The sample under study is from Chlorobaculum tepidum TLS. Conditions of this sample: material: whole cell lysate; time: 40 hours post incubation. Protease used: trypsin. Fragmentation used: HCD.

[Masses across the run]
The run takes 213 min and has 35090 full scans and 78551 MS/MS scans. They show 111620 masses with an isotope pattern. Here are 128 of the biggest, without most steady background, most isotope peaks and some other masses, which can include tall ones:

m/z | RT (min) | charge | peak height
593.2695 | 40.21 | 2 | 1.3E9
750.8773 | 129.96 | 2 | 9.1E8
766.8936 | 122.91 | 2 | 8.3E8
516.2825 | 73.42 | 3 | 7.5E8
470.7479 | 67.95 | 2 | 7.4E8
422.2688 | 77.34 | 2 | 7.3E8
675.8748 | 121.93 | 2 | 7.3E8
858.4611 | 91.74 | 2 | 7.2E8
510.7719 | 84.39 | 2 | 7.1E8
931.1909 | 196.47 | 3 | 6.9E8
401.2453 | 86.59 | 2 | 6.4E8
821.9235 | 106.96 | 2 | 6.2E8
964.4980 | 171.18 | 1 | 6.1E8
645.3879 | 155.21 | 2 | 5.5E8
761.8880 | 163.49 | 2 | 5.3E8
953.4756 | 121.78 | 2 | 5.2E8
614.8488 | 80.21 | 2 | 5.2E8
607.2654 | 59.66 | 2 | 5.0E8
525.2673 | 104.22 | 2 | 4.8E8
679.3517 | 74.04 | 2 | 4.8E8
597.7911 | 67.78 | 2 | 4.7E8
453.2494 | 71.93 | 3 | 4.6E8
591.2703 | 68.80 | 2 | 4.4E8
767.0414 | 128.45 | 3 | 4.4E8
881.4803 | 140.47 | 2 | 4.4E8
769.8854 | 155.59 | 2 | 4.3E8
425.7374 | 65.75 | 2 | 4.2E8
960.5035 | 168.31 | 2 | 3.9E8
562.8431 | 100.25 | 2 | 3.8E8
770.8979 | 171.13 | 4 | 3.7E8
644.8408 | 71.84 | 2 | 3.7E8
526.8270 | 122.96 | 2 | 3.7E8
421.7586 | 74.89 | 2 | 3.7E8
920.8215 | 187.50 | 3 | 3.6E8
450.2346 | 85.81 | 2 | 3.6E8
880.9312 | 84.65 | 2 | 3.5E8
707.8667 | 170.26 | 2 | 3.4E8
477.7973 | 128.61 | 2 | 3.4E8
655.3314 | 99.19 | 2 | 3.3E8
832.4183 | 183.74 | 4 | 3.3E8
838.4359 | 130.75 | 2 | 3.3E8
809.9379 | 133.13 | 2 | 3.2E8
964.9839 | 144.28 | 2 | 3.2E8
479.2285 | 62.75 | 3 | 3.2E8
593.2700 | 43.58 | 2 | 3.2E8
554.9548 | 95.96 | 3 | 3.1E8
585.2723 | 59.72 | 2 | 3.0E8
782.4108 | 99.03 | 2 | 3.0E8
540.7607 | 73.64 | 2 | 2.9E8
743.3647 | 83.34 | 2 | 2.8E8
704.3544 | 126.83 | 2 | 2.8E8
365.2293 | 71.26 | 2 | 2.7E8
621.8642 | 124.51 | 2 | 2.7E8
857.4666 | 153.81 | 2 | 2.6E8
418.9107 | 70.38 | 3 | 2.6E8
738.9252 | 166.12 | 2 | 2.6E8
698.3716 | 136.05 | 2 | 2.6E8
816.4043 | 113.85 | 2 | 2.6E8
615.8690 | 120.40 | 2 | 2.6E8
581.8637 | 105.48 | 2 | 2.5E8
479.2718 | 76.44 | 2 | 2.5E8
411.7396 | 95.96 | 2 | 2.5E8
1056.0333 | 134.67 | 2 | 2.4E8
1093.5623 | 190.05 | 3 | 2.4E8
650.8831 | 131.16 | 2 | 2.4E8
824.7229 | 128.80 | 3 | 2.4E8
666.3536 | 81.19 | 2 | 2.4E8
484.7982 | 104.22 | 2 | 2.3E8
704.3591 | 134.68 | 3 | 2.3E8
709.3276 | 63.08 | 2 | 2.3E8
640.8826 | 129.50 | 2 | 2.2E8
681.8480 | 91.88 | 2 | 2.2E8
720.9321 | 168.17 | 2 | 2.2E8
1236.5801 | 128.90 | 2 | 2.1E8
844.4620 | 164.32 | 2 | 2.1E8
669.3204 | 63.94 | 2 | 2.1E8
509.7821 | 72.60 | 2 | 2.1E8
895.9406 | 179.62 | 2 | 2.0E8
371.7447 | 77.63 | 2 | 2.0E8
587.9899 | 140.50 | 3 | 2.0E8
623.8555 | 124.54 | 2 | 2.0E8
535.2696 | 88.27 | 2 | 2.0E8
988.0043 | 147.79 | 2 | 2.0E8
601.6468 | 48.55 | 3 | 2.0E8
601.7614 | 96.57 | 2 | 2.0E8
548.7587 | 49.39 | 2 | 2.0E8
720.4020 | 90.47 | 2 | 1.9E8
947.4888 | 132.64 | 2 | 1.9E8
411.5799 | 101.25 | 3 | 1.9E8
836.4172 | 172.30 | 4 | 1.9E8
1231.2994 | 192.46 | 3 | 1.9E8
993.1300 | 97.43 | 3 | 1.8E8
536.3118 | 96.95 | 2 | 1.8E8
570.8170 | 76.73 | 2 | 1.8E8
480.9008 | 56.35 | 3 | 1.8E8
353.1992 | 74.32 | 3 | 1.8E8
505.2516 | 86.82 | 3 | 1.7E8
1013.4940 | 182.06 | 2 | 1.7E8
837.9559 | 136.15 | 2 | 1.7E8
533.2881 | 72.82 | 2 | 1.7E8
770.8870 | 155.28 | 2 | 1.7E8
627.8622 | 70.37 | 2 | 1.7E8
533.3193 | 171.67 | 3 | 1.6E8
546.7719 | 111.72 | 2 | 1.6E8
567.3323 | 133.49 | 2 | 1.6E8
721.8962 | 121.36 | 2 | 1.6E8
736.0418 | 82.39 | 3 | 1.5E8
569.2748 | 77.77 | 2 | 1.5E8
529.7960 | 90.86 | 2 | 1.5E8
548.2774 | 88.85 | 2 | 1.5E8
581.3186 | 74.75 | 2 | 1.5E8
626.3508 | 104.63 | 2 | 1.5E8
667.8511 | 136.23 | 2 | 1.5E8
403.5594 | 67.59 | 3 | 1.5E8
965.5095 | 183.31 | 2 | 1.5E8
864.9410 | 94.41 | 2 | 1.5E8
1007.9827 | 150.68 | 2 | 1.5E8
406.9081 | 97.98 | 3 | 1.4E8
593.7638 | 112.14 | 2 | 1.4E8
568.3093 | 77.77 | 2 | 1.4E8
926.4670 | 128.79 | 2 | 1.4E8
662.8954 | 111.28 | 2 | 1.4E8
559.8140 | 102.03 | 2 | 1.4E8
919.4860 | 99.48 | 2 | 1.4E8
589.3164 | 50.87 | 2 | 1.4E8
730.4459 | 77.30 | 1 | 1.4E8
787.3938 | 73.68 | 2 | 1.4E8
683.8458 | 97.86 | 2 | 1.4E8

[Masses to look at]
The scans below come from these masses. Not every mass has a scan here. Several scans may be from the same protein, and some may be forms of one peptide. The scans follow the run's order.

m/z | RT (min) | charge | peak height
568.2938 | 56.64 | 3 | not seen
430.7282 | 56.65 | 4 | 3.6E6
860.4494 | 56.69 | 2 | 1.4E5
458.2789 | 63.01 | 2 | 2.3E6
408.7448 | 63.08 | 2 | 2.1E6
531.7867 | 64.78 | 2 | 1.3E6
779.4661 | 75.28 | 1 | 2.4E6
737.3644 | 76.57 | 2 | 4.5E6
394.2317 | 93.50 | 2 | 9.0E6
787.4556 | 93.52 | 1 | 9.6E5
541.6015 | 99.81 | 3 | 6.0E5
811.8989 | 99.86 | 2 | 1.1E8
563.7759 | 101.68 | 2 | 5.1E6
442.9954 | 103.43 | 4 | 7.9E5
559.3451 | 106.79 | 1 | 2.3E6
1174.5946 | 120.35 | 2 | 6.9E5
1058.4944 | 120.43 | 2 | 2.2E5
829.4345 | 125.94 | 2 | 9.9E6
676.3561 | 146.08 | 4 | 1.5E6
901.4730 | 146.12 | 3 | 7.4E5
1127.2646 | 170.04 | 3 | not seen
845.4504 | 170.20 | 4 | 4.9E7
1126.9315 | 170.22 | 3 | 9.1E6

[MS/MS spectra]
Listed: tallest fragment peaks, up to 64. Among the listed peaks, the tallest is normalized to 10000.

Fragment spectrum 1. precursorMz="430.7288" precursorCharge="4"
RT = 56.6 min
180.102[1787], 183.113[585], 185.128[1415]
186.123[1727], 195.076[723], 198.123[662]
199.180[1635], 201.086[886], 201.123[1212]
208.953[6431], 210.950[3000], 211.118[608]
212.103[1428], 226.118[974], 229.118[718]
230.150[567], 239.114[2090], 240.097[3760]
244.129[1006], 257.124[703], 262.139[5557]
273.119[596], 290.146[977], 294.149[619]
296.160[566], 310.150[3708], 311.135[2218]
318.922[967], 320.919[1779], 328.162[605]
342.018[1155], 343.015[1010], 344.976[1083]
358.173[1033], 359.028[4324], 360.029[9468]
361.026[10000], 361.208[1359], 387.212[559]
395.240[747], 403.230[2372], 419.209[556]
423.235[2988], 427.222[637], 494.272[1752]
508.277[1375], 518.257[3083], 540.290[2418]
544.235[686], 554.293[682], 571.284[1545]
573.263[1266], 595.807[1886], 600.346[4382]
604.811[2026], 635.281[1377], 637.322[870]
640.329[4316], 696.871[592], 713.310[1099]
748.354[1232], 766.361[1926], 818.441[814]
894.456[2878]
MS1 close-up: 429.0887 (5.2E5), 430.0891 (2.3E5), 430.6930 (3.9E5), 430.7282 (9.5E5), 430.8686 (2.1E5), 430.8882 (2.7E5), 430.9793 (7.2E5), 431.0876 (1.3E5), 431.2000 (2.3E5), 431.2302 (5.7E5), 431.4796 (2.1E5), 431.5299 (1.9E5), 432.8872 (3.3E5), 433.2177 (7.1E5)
Sequence: QQALAEGKKEEFVDK
Reliability: 0.99
From: Elongation factor Ts (tsf, Q8KBK7)
Fragment ions: 262.139 [y2], 361.208 [y3], 508.277 [y4], 637.322 [y5], 766.361 [y6], 894.456 [y7], 540.290 [y9^2], 604.811 [y10^2], 640.329 [y11^2], 427.222 [y11^3], 696.871 [y12^2], 257.124 [b2], 328.162 [b3], 244.129 [y2-H2O], 748.354 [y6-H2O], 595.807 [y10-H2O^2], 239.114 [b2-H2O], 240.097 [b2-NH3], 310.150 [b3-H2O], 311.135 [b3-NH3], 423.235 [b4-H2O], 494.272 [b5-H2O]

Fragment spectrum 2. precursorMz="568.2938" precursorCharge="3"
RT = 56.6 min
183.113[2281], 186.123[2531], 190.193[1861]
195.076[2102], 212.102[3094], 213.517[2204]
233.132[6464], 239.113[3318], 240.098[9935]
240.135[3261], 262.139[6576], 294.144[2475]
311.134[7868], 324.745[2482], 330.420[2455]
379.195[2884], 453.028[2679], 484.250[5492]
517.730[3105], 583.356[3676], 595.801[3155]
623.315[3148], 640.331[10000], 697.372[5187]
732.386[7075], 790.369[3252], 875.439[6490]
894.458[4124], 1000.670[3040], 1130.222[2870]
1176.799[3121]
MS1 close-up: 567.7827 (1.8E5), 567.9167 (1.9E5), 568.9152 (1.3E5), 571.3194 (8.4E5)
Compared with scan 1, the neutral mass is about 17.03 Da lighter. Shared peaks include that scan's y2, y7 and y11^2. Shifted by that mass: that scan's b2 to 240.098, b3 to 311.134.
Sequence: [-17.0265]-QQALAEGKKEEFVDK
Reliability: 0.90
From: Elongation factor Ts (tsf, Q8KBK7)
Fragment ions: 262.139 [y2], 894.458 [y7], 640.331 [y11^2], 732.386 [y13^2], 240.098 [b2], 311.134 [b3], 595.801 [y10-H2O^2], 212.102 [a2], 186.123 [GK internal]

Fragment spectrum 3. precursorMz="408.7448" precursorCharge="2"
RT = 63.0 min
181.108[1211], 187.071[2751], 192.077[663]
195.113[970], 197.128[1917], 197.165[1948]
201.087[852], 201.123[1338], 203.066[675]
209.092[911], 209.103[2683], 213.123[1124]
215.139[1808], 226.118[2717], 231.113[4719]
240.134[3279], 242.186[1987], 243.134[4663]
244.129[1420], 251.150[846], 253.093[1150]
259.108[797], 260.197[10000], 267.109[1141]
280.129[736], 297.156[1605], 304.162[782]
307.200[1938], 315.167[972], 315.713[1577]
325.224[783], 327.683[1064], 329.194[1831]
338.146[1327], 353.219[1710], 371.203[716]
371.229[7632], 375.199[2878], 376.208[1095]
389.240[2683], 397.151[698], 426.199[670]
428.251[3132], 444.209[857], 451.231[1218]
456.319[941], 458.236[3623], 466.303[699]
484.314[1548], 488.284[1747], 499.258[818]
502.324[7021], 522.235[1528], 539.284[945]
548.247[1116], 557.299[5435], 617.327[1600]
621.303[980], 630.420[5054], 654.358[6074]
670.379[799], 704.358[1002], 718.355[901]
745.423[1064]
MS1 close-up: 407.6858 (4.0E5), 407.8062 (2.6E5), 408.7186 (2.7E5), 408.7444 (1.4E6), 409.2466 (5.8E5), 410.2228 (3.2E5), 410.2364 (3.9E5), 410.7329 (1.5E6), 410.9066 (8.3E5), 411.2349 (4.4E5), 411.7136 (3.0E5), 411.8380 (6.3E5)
Sequence: GEKLELK
Reliability: 0.95
From: Elongation factor Ts (tsf, Q8KBK7)
Fragment ions: 260.197 [y2], 389.240 [y3], 502.324 [y4], 630.420 [y5], 315.713 [y5^2], 187.071 [b2], 315.167 [b3], 428.251 [b4], 557.299 [b5], 670.379 [b6], 242.186 [y2-H2O], 371.229 [y3-H2O], 484.314 [y4-H2O], 307.200 [y5-NH3^2], 297.156 [b3-H2O], 539.284 [b5-H2O], 215.139 [LE-CO internal], 243.134 [LE internal]

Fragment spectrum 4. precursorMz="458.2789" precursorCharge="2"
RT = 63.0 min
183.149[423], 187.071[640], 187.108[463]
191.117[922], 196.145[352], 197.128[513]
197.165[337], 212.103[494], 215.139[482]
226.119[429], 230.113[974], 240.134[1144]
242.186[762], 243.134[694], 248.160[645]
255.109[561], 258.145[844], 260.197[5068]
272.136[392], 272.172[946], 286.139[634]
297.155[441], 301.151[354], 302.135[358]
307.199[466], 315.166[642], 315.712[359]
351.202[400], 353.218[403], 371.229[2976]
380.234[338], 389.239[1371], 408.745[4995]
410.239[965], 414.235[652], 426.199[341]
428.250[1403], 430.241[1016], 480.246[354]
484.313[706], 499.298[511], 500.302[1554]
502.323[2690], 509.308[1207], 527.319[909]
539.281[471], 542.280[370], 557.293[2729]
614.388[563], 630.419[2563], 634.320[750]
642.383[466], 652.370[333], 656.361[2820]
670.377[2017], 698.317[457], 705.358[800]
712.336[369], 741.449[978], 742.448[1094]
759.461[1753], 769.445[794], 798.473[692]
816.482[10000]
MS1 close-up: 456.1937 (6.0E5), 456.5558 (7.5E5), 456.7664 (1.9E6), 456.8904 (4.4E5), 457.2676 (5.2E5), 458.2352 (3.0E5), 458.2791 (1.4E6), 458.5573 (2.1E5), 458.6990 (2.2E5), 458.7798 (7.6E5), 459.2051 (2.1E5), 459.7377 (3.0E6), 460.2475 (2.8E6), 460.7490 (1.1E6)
Relative to scan 3, this peptide measures about 99.07 Da heavier. The peaks in common include that scan's y2, y3, y4, y5 and y5^2. Moved by the same mass: scan 3's b2 to 286.139 (b3 here), b3 to 414.235 (b4 here), b4 to 527.319 (b5 here), b5 to 656.361 (b6 here), b6 to 769.445 (b7 here).
Sequence: VGEKLELK
Reliability: 0.99
From: Elongation factor Ts (tsf, Q8KBK7)
Fragment ions: 260.197 [y2], 389.239 [y3], 502.323 [y4], 630.419 [y5], 315.712 [y5^2], 759.461 [y6], 380.234 [y6^2], 816.482 [y7], 408.745 [y7^2], 286.139 [b3], 414.235 [b4], 527.319 [b5], 656.361 [b6], 769.445 [b7], 242.186 [y2-H2O], 371.229 [y3-H2O], 484.313 [y4-H2O], 307.199 [y5-NH3^2], 741.449 [y6-H2O], 798.473 [y7-H2O], 509.308 [b5-H2O], 258.145 [a3], 187.071 [GE internal], 215.139 [LE-CO internal], 243.134 [LE internal], 297.155 [GEK-H2O internal], 315.166 [GEK internal], 428.250 [GEKL internal]

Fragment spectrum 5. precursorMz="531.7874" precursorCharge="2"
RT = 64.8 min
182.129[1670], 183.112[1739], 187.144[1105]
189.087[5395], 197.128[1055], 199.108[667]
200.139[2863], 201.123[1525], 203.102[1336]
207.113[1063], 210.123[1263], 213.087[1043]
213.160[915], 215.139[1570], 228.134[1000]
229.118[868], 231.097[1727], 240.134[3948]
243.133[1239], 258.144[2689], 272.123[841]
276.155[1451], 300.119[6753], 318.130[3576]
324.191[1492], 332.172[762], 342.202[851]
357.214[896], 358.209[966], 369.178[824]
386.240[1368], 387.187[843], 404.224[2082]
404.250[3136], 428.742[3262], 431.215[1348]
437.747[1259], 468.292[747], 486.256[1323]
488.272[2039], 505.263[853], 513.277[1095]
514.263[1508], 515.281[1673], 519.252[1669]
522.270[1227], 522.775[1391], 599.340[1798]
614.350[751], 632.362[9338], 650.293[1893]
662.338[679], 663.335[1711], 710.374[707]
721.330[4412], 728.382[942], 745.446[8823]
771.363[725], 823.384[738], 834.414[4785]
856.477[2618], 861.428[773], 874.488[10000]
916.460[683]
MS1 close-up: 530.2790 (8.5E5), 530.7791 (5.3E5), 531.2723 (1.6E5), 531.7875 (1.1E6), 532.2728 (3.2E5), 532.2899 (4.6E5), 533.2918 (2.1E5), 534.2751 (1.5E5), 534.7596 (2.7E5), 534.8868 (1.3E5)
Sequence: STELVEKEK
Reliability: 0.99
From: Elongation factor Ts (tsf, Q8KBK7)
Fragment ions: 276.155 [y2], 404.250 [y3], 632.362 [y5], 745.446 [y6], 874.488 [y7], 437.747 [y7^2], 488.272 [y8^2], 189.087 [b2], 318.130 [b3], 431.215 [b4], 916.460 [b8], 258.144 [y2-H2O], 386.240 [y3-H2O], 515.281 [y4-H2O], 614.350 [y5-H2O], 856.477 [y7-H2O], 428.742 [y7-H2O^2], 300.119 [b3-H2O], 201.123 [VE-CO internal], 203.102 [TE-CO internal], 213.087 [TE-H2O internal], 213.160 [LV internal], 215.139 [EL-CO internal], 229.118 [VE internal], 231.097 [TE internal], 243.133 [EL internal], 324.191 [ELV-H2O internal], 342.202 [ELV internal], 357.214 [VEK internal], 369.178 [EKE-H2O internal], 387.187 [EKE internal], 486.256 [VEKE internal]

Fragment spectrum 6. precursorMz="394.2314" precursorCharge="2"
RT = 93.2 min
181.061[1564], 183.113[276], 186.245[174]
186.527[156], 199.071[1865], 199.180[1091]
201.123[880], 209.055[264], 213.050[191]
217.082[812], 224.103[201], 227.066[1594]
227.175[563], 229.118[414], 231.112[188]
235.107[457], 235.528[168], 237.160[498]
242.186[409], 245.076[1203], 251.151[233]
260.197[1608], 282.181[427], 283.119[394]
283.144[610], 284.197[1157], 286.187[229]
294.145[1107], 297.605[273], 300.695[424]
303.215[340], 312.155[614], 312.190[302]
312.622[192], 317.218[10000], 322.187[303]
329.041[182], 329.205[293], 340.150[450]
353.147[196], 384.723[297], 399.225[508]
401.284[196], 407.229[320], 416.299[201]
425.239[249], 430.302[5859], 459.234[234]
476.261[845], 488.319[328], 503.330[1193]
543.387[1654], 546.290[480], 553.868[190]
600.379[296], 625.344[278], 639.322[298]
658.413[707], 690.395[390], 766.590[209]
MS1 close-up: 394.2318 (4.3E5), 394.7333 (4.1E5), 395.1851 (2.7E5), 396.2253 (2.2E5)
Sequence: EDLLGIK
Reliability: 0.99
From: Elongation factor Ts (tsf, Q8KBK7)
Fragment ions: 260.197 [y2], 317.218 [y3], 430.302 [y4], 543.387 [y5], 658.413 [y6], 245.076 [b2], 242.186 [y2-H2O], 227.066 [b2-H2O], 340.150 [b3-H2O], 217.082 [a2], 199.180 [LL-CO internal], 201.123 [DL-CO internal], 227.175 [LL internal], 229.118 [DL internal], 284.197 [LLG internal], 399.225 [DLLG internal]

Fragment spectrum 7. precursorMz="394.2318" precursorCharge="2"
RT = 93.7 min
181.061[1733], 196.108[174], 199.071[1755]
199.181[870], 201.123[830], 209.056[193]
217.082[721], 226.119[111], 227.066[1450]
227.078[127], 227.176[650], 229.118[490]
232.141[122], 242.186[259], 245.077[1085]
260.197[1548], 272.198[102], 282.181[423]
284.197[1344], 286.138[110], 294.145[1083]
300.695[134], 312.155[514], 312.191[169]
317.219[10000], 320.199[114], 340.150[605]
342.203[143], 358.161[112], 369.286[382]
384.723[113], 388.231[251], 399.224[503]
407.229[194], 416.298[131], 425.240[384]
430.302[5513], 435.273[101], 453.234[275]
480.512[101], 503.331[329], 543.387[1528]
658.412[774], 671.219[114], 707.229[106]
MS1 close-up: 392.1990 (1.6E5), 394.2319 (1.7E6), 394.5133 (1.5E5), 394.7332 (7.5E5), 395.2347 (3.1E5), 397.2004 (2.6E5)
The same precursor as scan 6. Recurring here: scan 6's b2, y2, y3, y4, y5 and y6.
Sequence: EDLLGIK
Reliability: 0.99
From: Elongation factor Ts (tsf, Q8KBK7)
Fragment ions: 260.197 [y2], 317.219 [y3], 430.302 [y4], 543.387 [y5], 272.198 [y5^2], 658.412 [y6], 245.077 [b2], 358.161 [b3], 242.186 [y2-H2O], 227.066 [b2-H2O], 340.150 [b3-H2O], 453.234 [b4-H2O], 217.082 [a2], 199.181 [LL-CO internal], 201.123 [DL-CO internal], 227.176 [LL internal], 229.118 [DL internal], 284.197 [LLG internal], 342.203 [DLL internal], 399.224 [DLLG internal]

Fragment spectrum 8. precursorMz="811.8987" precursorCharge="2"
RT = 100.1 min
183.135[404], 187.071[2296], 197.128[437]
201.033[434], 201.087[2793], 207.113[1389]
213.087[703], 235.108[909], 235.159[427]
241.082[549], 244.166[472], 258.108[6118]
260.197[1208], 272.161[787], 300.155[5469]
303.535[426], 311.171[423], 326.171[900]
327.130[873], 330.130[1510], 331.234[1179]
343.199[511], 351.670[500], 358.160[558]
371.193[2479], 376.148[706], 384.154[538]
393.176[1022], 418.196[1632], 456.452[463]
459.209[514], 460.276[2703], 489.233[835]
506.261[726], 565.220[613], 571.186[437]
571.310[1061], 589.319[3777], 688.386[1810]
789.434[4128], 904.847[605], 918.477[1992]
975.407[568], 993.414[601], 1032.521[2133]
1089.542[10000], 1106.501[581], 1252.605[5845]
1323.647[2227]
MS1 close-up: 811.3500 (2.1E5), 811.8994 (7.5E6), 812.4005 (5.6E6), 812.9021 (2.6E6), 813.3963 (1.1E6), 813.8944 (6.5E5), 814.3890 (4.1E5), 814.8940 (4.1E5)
Sequence: LGEAYGNETVEEALK
Reliability: 0.99
From: Elongation factor Ts (tsf, Q8KBK7)
Fragment ions: 260.197 [y2], 331.234 [y3], 460.276 [y4], 589.319 [y5], 688.386 [y6], 789.434 [y7], 918.477 [y8], 1032.521 [y9], 1089.542 [y10], 1252.605 [y11], 1323.647 [y12], 300.155 [b3], 371.193 [b4], 571.310 [y5-H2O], 272.161 [a3], 343.199 [a4], 187.071 [GE internal], 201.087 [EA internal], 207.113 [AY-CO internal], 235.108 [AY internal], 258.108 [GEA internal], 330.130 [EEA internal], 358.160 [VEE internal], 459.209 [ETVE internal]

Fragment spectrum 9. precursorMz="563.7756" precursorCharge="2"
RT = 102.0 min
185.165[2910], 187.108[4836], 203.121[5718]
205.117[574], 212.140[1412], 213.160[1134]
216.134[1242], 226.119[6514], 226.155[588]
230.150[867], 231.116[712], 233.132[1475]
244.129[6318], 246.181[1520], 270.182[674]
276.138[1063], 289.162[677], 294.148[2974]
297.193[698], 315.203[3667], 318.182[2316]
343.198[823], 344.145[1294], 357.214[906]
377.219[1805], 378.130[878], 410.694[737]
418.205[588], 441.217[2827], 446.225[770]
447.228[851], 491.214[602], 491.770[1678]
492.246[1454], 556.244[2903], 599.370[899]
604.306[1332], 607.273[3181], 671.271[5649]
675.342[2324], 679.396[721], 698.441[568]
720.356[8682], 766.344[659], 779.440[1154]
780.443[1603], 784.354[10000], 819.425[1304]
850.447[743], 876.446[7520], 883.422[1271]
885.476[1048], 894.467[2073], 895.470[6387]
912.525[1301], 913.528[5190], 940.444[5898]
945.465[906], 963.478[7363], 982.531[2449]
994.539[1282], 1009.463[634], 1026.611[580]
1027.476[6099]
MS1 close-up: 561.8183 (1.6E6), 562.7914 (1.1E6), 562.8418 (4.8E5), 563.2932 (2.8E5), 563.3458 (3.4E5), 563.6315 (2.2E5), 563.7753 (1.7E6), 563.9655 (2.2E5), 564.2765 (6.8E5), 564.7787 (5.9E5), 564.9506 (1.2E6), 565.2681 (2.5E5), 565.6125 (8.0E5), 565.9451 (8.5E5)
Sequence: VSGVLDDFM[+15.9949]K
Reliability: 0.99
From: Elongation factor Ts (tsf, Q8KBK7)
Fragment ions: 294.148 [y2], 441.217 [y3], 556.244 [y4], 671.271 [y5], 784.354 [y6], 883.422 [y7], 940.444 [y8], 1027.476 [y9], 187.108 [b2], 244.129 [b3], 343.198 [b4], 230.150 [y2-CH4SO], 276.138 [y2-H2O], 377.219 [y3-CH4SO], 492.246 [y4-CH4SO], 607.273 [y5-CH4SO], 720.356 [y6-CH4SO], 766.344 [y6-H2O], 819.425 [y7-CH4SO], 876.446 [y8-CH4SO], 963.478 [y9-CH4SO], 1009.463 [y9-H2O], 226.119 [b3-H2O], 216.134 [a3], 315.203 [a4], 270.182 [GVL internal], 344.145 [LDD internal], 357.214 [SGVL internal], 378.130 [DDF internal], 491.214 [LDDF internal]

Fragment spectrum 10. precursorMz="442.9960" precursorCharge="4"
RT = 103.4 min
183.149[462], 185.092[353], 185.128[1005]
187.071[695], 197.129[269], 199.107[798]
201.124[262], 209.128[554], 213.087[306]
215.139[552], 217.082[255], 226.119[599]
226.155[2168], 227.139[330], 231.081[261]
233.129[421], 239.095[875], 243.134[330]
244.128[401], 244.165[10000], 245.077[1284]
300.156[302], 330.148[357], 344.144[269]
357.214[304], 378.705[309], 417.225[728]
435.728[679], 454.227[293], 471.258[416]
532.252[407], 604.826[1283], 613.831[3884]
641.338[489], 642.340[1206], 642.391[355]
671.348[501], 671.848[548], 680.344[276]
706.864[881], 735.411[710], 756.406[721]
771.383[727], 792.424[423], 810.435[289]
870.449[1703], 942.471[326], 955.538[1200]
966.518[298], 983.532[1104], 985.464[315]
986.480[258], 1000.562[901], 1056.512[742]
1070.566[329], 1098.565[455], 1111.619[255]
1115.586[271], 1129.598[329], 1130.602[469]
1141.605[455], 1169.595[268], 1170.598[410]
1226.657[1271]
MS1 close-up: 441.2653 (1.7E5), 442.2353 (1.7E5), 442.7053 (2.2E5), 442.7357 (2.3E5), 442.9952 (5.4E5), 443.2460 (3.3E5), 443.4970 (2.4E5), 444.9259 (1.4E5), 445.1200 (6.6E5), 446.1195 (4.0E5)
Sequence: IADPYRPLENLKDPK
Reliability: 0.90
From: prolyl oligopeptidase (CT1301, Q8KCV9)
Fragment ions: 244.165 [y2], 735.411 [y12^2], 185.128 [b2], 300.156 [b3], 1169.595 [b10], 226.155 [y2-H2O], 227.139 [y2-NH3], 1141.605 [a10], 357.214 [LKD internal], 417.225 [PYR internal], 454.227 [PLEN internal], 471.258 [NLKD internal], 532.252 [DPYR internal], 756.406 [PYRPLE internal]

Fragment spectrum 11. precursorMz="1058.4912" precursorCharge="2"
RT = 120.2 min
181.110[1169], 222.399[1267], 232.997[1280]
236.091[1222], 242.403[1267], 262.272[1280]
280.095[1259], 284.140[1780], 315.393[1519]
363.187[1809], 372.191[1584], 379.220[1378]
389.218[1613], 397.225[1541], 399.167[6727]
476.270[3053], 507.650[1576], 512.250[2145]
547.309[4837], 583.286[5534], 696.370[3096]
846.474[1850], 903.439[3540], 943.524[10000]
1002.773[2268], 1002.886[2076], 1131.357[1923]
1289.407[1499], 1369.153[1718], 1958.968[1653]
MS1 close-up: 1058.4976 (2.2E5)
Sequence: no peptide assigned

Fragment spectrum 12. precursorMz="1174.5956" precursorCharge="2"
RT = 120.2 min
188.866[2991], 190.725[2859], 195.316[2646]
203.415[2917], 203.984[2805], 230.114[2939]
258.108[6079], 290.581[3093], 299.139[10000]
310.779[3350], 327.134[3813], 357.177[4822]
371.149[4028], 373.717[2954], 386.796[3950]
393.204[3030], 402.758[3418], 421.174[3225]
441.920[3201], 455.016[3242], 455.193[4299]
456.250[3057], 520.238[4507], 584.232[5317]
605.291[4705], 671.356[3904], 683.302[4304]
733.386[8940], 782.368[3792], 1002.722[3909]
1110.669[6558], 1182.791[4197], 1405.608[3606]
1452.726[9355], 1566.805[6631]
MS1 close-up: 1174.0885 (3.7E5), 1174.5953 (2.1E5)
Sequence: YYQEVVLTEQTFIKDQNTK with an M+1 precursor
Reliability: 0.90
From: Elongation factor Ts (tsf, Q8KBK7)
Fragment ions: 605.291 [y5], 733.386 [y6], 1452.726 [y12], 327.134 [b2], 455.193 [b3], 584.232 [b4], 683.302 [b5], 782.368 [b6], 299.139 [a2], 357.177 [QEV internal], 421.174 [YQE internal], 520.238 [YQEV internal]

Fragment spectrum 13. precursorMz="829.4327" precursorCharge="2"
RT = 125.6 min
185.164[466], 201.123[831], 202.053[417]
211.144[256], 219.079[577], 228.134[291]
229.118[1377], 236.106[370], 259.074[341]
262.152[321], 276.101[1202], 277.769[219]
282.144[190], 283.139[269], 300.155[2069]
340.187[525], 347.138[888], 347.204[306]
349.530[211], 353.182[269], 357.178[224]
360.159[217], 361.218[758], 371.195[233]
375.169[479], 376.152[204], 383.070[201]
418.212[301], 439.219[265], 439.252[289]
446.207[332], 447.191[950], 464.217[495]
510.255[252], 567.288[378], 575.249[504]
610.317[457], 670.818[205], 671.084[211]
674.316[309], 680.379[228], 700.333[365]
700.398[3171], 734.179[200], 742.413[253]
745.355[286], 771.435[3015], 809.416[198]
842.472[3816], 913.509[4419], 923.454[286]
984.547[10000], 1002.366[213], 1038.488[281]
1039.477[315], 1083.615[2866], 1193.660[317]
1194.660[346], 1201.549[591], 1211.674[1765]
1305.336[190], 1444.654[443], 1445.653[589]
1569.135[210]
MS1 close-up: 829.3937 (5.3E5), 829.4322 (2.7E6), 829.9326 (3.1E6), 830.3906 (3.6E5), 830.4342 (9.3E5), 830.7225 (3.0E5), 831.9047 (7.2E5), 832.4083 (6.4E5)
Sequence: DLAM[+15.9949]QVAAAAPIEVSR
Reliability: 0.99
From: Elongation factor Ts (tsf, Q8KBK7)
Fragment ions: 262.152 [y2], 361.218 [y3], 700.398 [y6], 771.435 [y7], 842.472 [y8], 913.509 [y9], 984.547 [y10], 1083.615 [y11], 1211.674 [y12], 229.118 [b2], 300.155 [b3], 447.191 [b4], 575.249 [b5], 674.316 [b6], 745.355 [b7], 1193.660 [y12-H2O], 282.144 [b3-H2O], 610.317 [b6-CH4SO], 1038.488 [b11-NH3], 201.123 [a2], 211.144 [PI internal], 219.079 [AM[+15.9949] internal], 228.134 [QV internal], 276.101 [M[+15.9949]Q internal], 340.187 [PIE internal], 347.138 [AM[+15.9949]Q internal], 375.169 [M[+15.9949]QV internal], 439.252 [PIEV internal], 446.207 [AM[+15.9949]QV internal], 1194.660 [y12-H2O 13C]
Probable second peptide in the scan: IVGWYDNELGYATR [z=2] - 347.204 [y3], 567.288 [y5], 809.416 [y7], 923.454 [y8], 1201.549 [y10], 1444.654 [y12]

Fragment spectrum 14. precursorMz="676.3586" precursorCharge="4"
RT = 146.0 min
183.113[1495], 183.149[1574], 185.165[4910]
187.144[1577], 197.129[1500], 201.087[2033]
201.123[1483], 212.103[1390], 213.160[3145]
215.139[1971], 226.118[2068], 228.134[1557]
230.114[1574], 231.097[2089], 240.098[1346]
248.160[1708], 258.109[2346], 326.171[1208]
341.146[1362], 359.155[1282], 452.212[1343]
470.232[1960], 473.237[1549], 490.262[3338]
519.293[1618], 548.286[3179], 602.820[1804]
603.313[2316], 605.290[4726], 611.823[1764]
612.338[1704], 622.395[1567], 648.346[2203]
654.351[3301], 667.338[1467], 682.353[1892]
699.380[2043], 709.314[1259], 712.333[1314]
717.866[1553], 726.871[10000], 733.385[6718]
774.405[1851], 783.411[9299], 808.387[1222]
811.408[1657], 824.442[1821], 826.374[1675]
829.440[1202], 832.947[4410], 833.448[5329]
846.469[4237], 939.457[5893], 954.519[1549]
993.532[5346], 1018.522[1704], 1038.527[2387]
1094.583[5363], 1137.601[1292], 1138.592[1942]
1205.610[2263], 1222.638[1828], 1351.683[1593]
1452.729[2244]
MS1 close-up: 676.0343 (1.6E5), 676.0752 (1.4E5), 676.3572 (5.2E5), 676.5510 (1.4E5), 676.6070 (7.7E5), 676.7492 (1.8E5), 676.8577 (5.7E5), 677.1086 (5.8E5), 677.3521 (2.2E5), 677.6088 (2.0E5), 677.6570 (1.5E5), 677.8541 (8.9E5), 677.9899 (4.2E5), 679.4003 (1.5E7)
Sequence: LNKYYQEVVLTEQTFIKDQNTK
Reliability: 0.99
From: Elongation factor Ts (tsf, Q8KBK7)
Fragment ions: 248.160 [y2], 490.262 [y4], 605.290 [y5], 733.385 [y6], 846.469 [y7], 993.532 [y8], 1094.583 [y9], 1222.638 [y10], 611.823 [y10^2], 1351.683 [y11], 1452.729 [y12], 726.871 [y12^2], 783.411 [y13^2], 832.947 [y14^2], 228.134 [b2], 519.293 [b4], 682.353 [b5], 939.457 [b7], 470.232 [b7^2], 1038.527 [b8], 1137.601 [b9], 473.237 [y4-NH3], 829.440 [y7-NH3], 1205.610 [y10-NH3], 602.820 [y10-H2O^2], 603.313 [y10-NH3^2], 667.338 [y11-H2O^2], 717.866 [y12-H2O^2], 774.405 [y13-H2O^2], 824.442 [y14-NH3^2], 185.165 [VL-CO internal], 187.144 [LT-CO internal], 197.129 [LT-H2O internal], 212.103 [QT-H2O internal], 213.160 [VL internal], 215.139 [LT internal], 230.114 [QT internal], 231.097 [TE internal], 240.098 [QE-H2O internal], 258.109 [QE internal], 341.146 [TEQ-H2O internal], 359.155 [TEQ internal], 833.448 [y14^2 13C]

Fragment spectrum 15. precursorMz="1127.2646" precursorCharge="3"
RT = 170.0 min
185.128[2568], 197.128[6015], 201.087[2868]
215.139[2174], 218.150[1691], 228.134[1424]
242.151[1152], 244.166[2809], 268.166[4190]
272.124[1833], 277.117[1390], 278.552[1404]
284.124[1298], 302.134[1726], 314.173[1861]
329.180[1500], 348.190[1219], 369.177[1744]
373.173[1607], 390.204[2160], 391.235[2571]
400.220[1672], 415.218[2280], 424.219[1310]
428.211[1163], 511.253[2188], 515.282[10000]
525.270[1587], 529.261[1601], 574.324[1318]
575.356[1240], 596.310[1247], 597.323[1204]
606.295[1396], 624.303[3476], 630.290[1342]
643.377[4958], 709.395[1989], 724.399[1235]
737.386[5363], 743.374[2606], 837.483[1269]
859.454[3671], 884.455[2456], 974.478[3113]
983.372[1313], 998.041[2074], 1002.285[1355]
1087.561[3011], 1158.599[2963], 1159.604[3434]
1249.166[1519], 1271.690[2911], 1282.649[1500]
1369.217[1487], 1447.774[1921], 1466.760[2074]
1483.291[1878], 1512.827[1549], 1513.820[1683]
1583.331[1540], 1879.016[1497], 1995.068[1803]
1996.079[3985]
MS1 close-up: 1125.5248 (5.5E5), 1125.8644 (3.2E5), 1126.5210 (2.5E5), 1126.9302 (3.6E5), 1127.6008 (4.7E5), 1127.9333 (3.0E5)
Sequence: LTAEAGVLESYIHPGSQLGALIAIDTDKPAEAK with an M+1 precursor
Reliability: 0.90
From: Elongation factor Ts (tsf, Q8KBK7)
Fragment ions: 218.150 [y2], 515.282 [y5], 643.377 [y6], 859.454 [y8], 974.478 [y9], 1087.561 [y10], 1158.599 [y11], 1271.690 [y12], 1512.827 [y15], 1995.068 [y20], 998.041 [y20^2], 1369.217 [y26^2], 215.139 [b2], 415.218 [b4], 329.180 [y3-H2O], 400.220 [y4-H2O], 197.128 [b2-H2O], 268.166 [b3-H2O], 525.270 [b6-H2O], 185.128 [AL internal], 201.087 [AE internal], 228.134 [AGV internal], 242.151 [QL internal], 272.124 [AEA internal], 284.124 [TAE-H2O internal], 302.134 [TAE internal], 369.177 [PAEA internal], 373.173 [TAEA internal], 1159.604 [y11 13C], 1513.820 [y15 13C], 1996.079 [y20 13C]

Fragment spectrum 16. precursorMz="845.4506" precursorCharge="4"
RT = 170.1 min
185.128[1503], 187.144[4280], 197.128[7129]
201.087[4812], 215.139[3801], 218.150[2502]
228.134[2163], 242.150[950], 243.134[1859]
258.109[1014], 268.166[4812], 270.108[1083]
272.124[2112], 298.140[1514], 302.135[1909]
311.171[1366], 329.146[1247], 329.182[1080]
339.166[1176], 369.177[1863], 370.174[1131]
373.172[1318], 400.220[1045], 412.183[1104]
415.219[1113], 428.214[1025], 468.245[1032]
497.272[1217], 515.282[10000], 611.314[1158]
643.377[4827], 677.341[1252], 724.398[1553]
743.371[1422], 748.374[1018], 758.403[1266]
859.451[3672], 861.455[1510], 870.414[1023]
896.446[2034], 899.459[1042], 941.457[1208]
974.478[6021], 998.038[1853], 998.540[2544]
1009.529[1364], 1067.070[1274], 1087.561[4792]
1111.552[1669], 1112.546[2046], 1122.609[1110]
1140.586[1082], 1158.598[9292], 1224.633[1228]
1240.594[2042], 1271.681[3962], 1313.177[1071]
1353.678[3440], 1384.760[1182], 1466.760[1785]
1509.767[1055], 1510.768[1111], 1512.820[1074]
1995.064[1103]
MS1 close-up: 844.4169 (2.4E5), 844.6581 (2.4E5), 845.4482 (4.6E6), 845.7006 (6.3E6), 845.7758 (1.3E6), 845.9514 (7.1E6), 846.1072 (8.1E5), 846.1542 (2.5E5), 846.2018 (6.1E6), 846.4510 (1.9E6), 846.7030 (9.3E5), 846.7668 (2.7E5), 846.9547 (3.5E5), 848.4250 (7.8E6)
Sequence: LTAEAGVLESYIHPGSQLGALIAIDTDKPAEAK
Reliability: 0.90
From: Elongation factor Ts (tsf, Q8KBK7)
Fragment ions: 218.150 [y2], 515.282 [y5], 643.377 [y6], 758.403 [y7], 859.451 [y8], 974.478 [y9], 1087.561 [y10], 1158.598 [y11], 1271.681 [y12], 1384.760 [y13], 1512.820 [y15], 1995.064 [y20], 998.038 [y20^2], 215.139 [b2], 415.219 [b4], 329.182 [y3-H2O], 400.220 [y4-H2O], 497.272 [y5-H2O], 1140.586 [y11-H2O], 197.128 [b2-H2O], 268.166 [b3-H2O], 468.245 [b5-H2O], 187.144 [a2], 185.128 [AL internal], 201.087 [AE internal], 228.134 [AGV internal], 242.150 [QL internal], 243.134 [LE internal], 258.109 [EAG internal], 272.124 [AEA internal], 298.140 [PAE internal], 302.135 [TAE internal], 329.146 [AEAG internal], 369.177 [PAEA internal], 370.174 [PGSQ internal], 373.172 [TAEA internal], 998.540 [y20^2 13C]

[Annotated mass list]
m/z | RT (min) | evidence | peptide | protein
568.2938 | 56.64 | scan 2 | [-17.0265]-QQALAEGKKEEFVDK | tsf
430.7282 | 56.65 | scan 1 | QQALAEGKKEEFVDK | tsf
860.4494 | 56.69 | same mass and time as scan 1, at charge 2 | QQALAEGKKEEFVDK | tsf
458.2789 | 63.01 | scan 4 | VGEKLELK | tsf
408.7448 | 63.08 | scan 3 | GEKLELK | tsf
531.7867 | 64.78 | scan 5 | STELVEKEK | tsf
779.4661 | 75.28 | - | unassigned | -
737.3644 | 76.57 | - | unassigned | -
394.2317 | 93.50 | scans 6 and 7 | EDLLGIK | tsf
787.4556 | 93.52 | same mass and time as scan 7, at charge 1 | EDLLGIK | tsf
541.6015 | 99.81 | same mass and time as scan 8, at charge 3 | LGEAYGNETVEEALK | tsf
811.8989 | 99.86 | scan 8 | LGEAYGNETVEEALK | tsf
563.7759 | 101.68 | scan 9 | VSGVLDDFM[+15.9949]K | tsf
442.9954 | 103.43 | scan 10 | IADPYRPLENLKDPK | prolyl oligopeptidase (Q8KCV9)
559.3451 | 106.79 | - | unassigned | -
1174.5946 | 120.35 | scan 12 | YYQEVVLTEQTFIKDQNTK with an M+1 precursor | tsf
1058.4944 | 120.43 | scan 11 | unassigned | -
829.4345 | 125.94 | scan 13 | DLAM[+15.9949]QVAAAAPIEVSR | tsf
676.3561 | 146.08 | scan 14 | LNKYYQEVVLTEQTFIKDQNTK | tsf
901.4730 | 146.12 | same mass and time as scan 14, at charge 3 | LNKYYQEVVLTEQTFIKDQNTK | tsf
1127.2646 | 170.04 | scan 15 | LTAEAGVLESYIHPGSQLGALIAIDTDKPAEAK with an M+1 precursor | tsf
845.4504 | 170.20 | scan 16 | LTAEAGVLESYIHPGSQLGALIAIDTDKPAEAK | tsf
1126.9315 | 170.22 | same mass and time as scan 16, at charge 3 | LTAEAGVLESYIHPGSQLGALIAIDTDKPAEAK | tsf

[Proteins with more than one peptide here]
- Scans 1, 2, 3, 4, 5, 6, 7, 8, 9, 12, 13, 14, 15 and 16: 11 peptides of Elongation factor Ts (tsf, Q8KBK7). These scans cover residues 111-132, 138-145, 150-182, 187-202, 206-214, 219-233 and 239-270 of its 288 residues.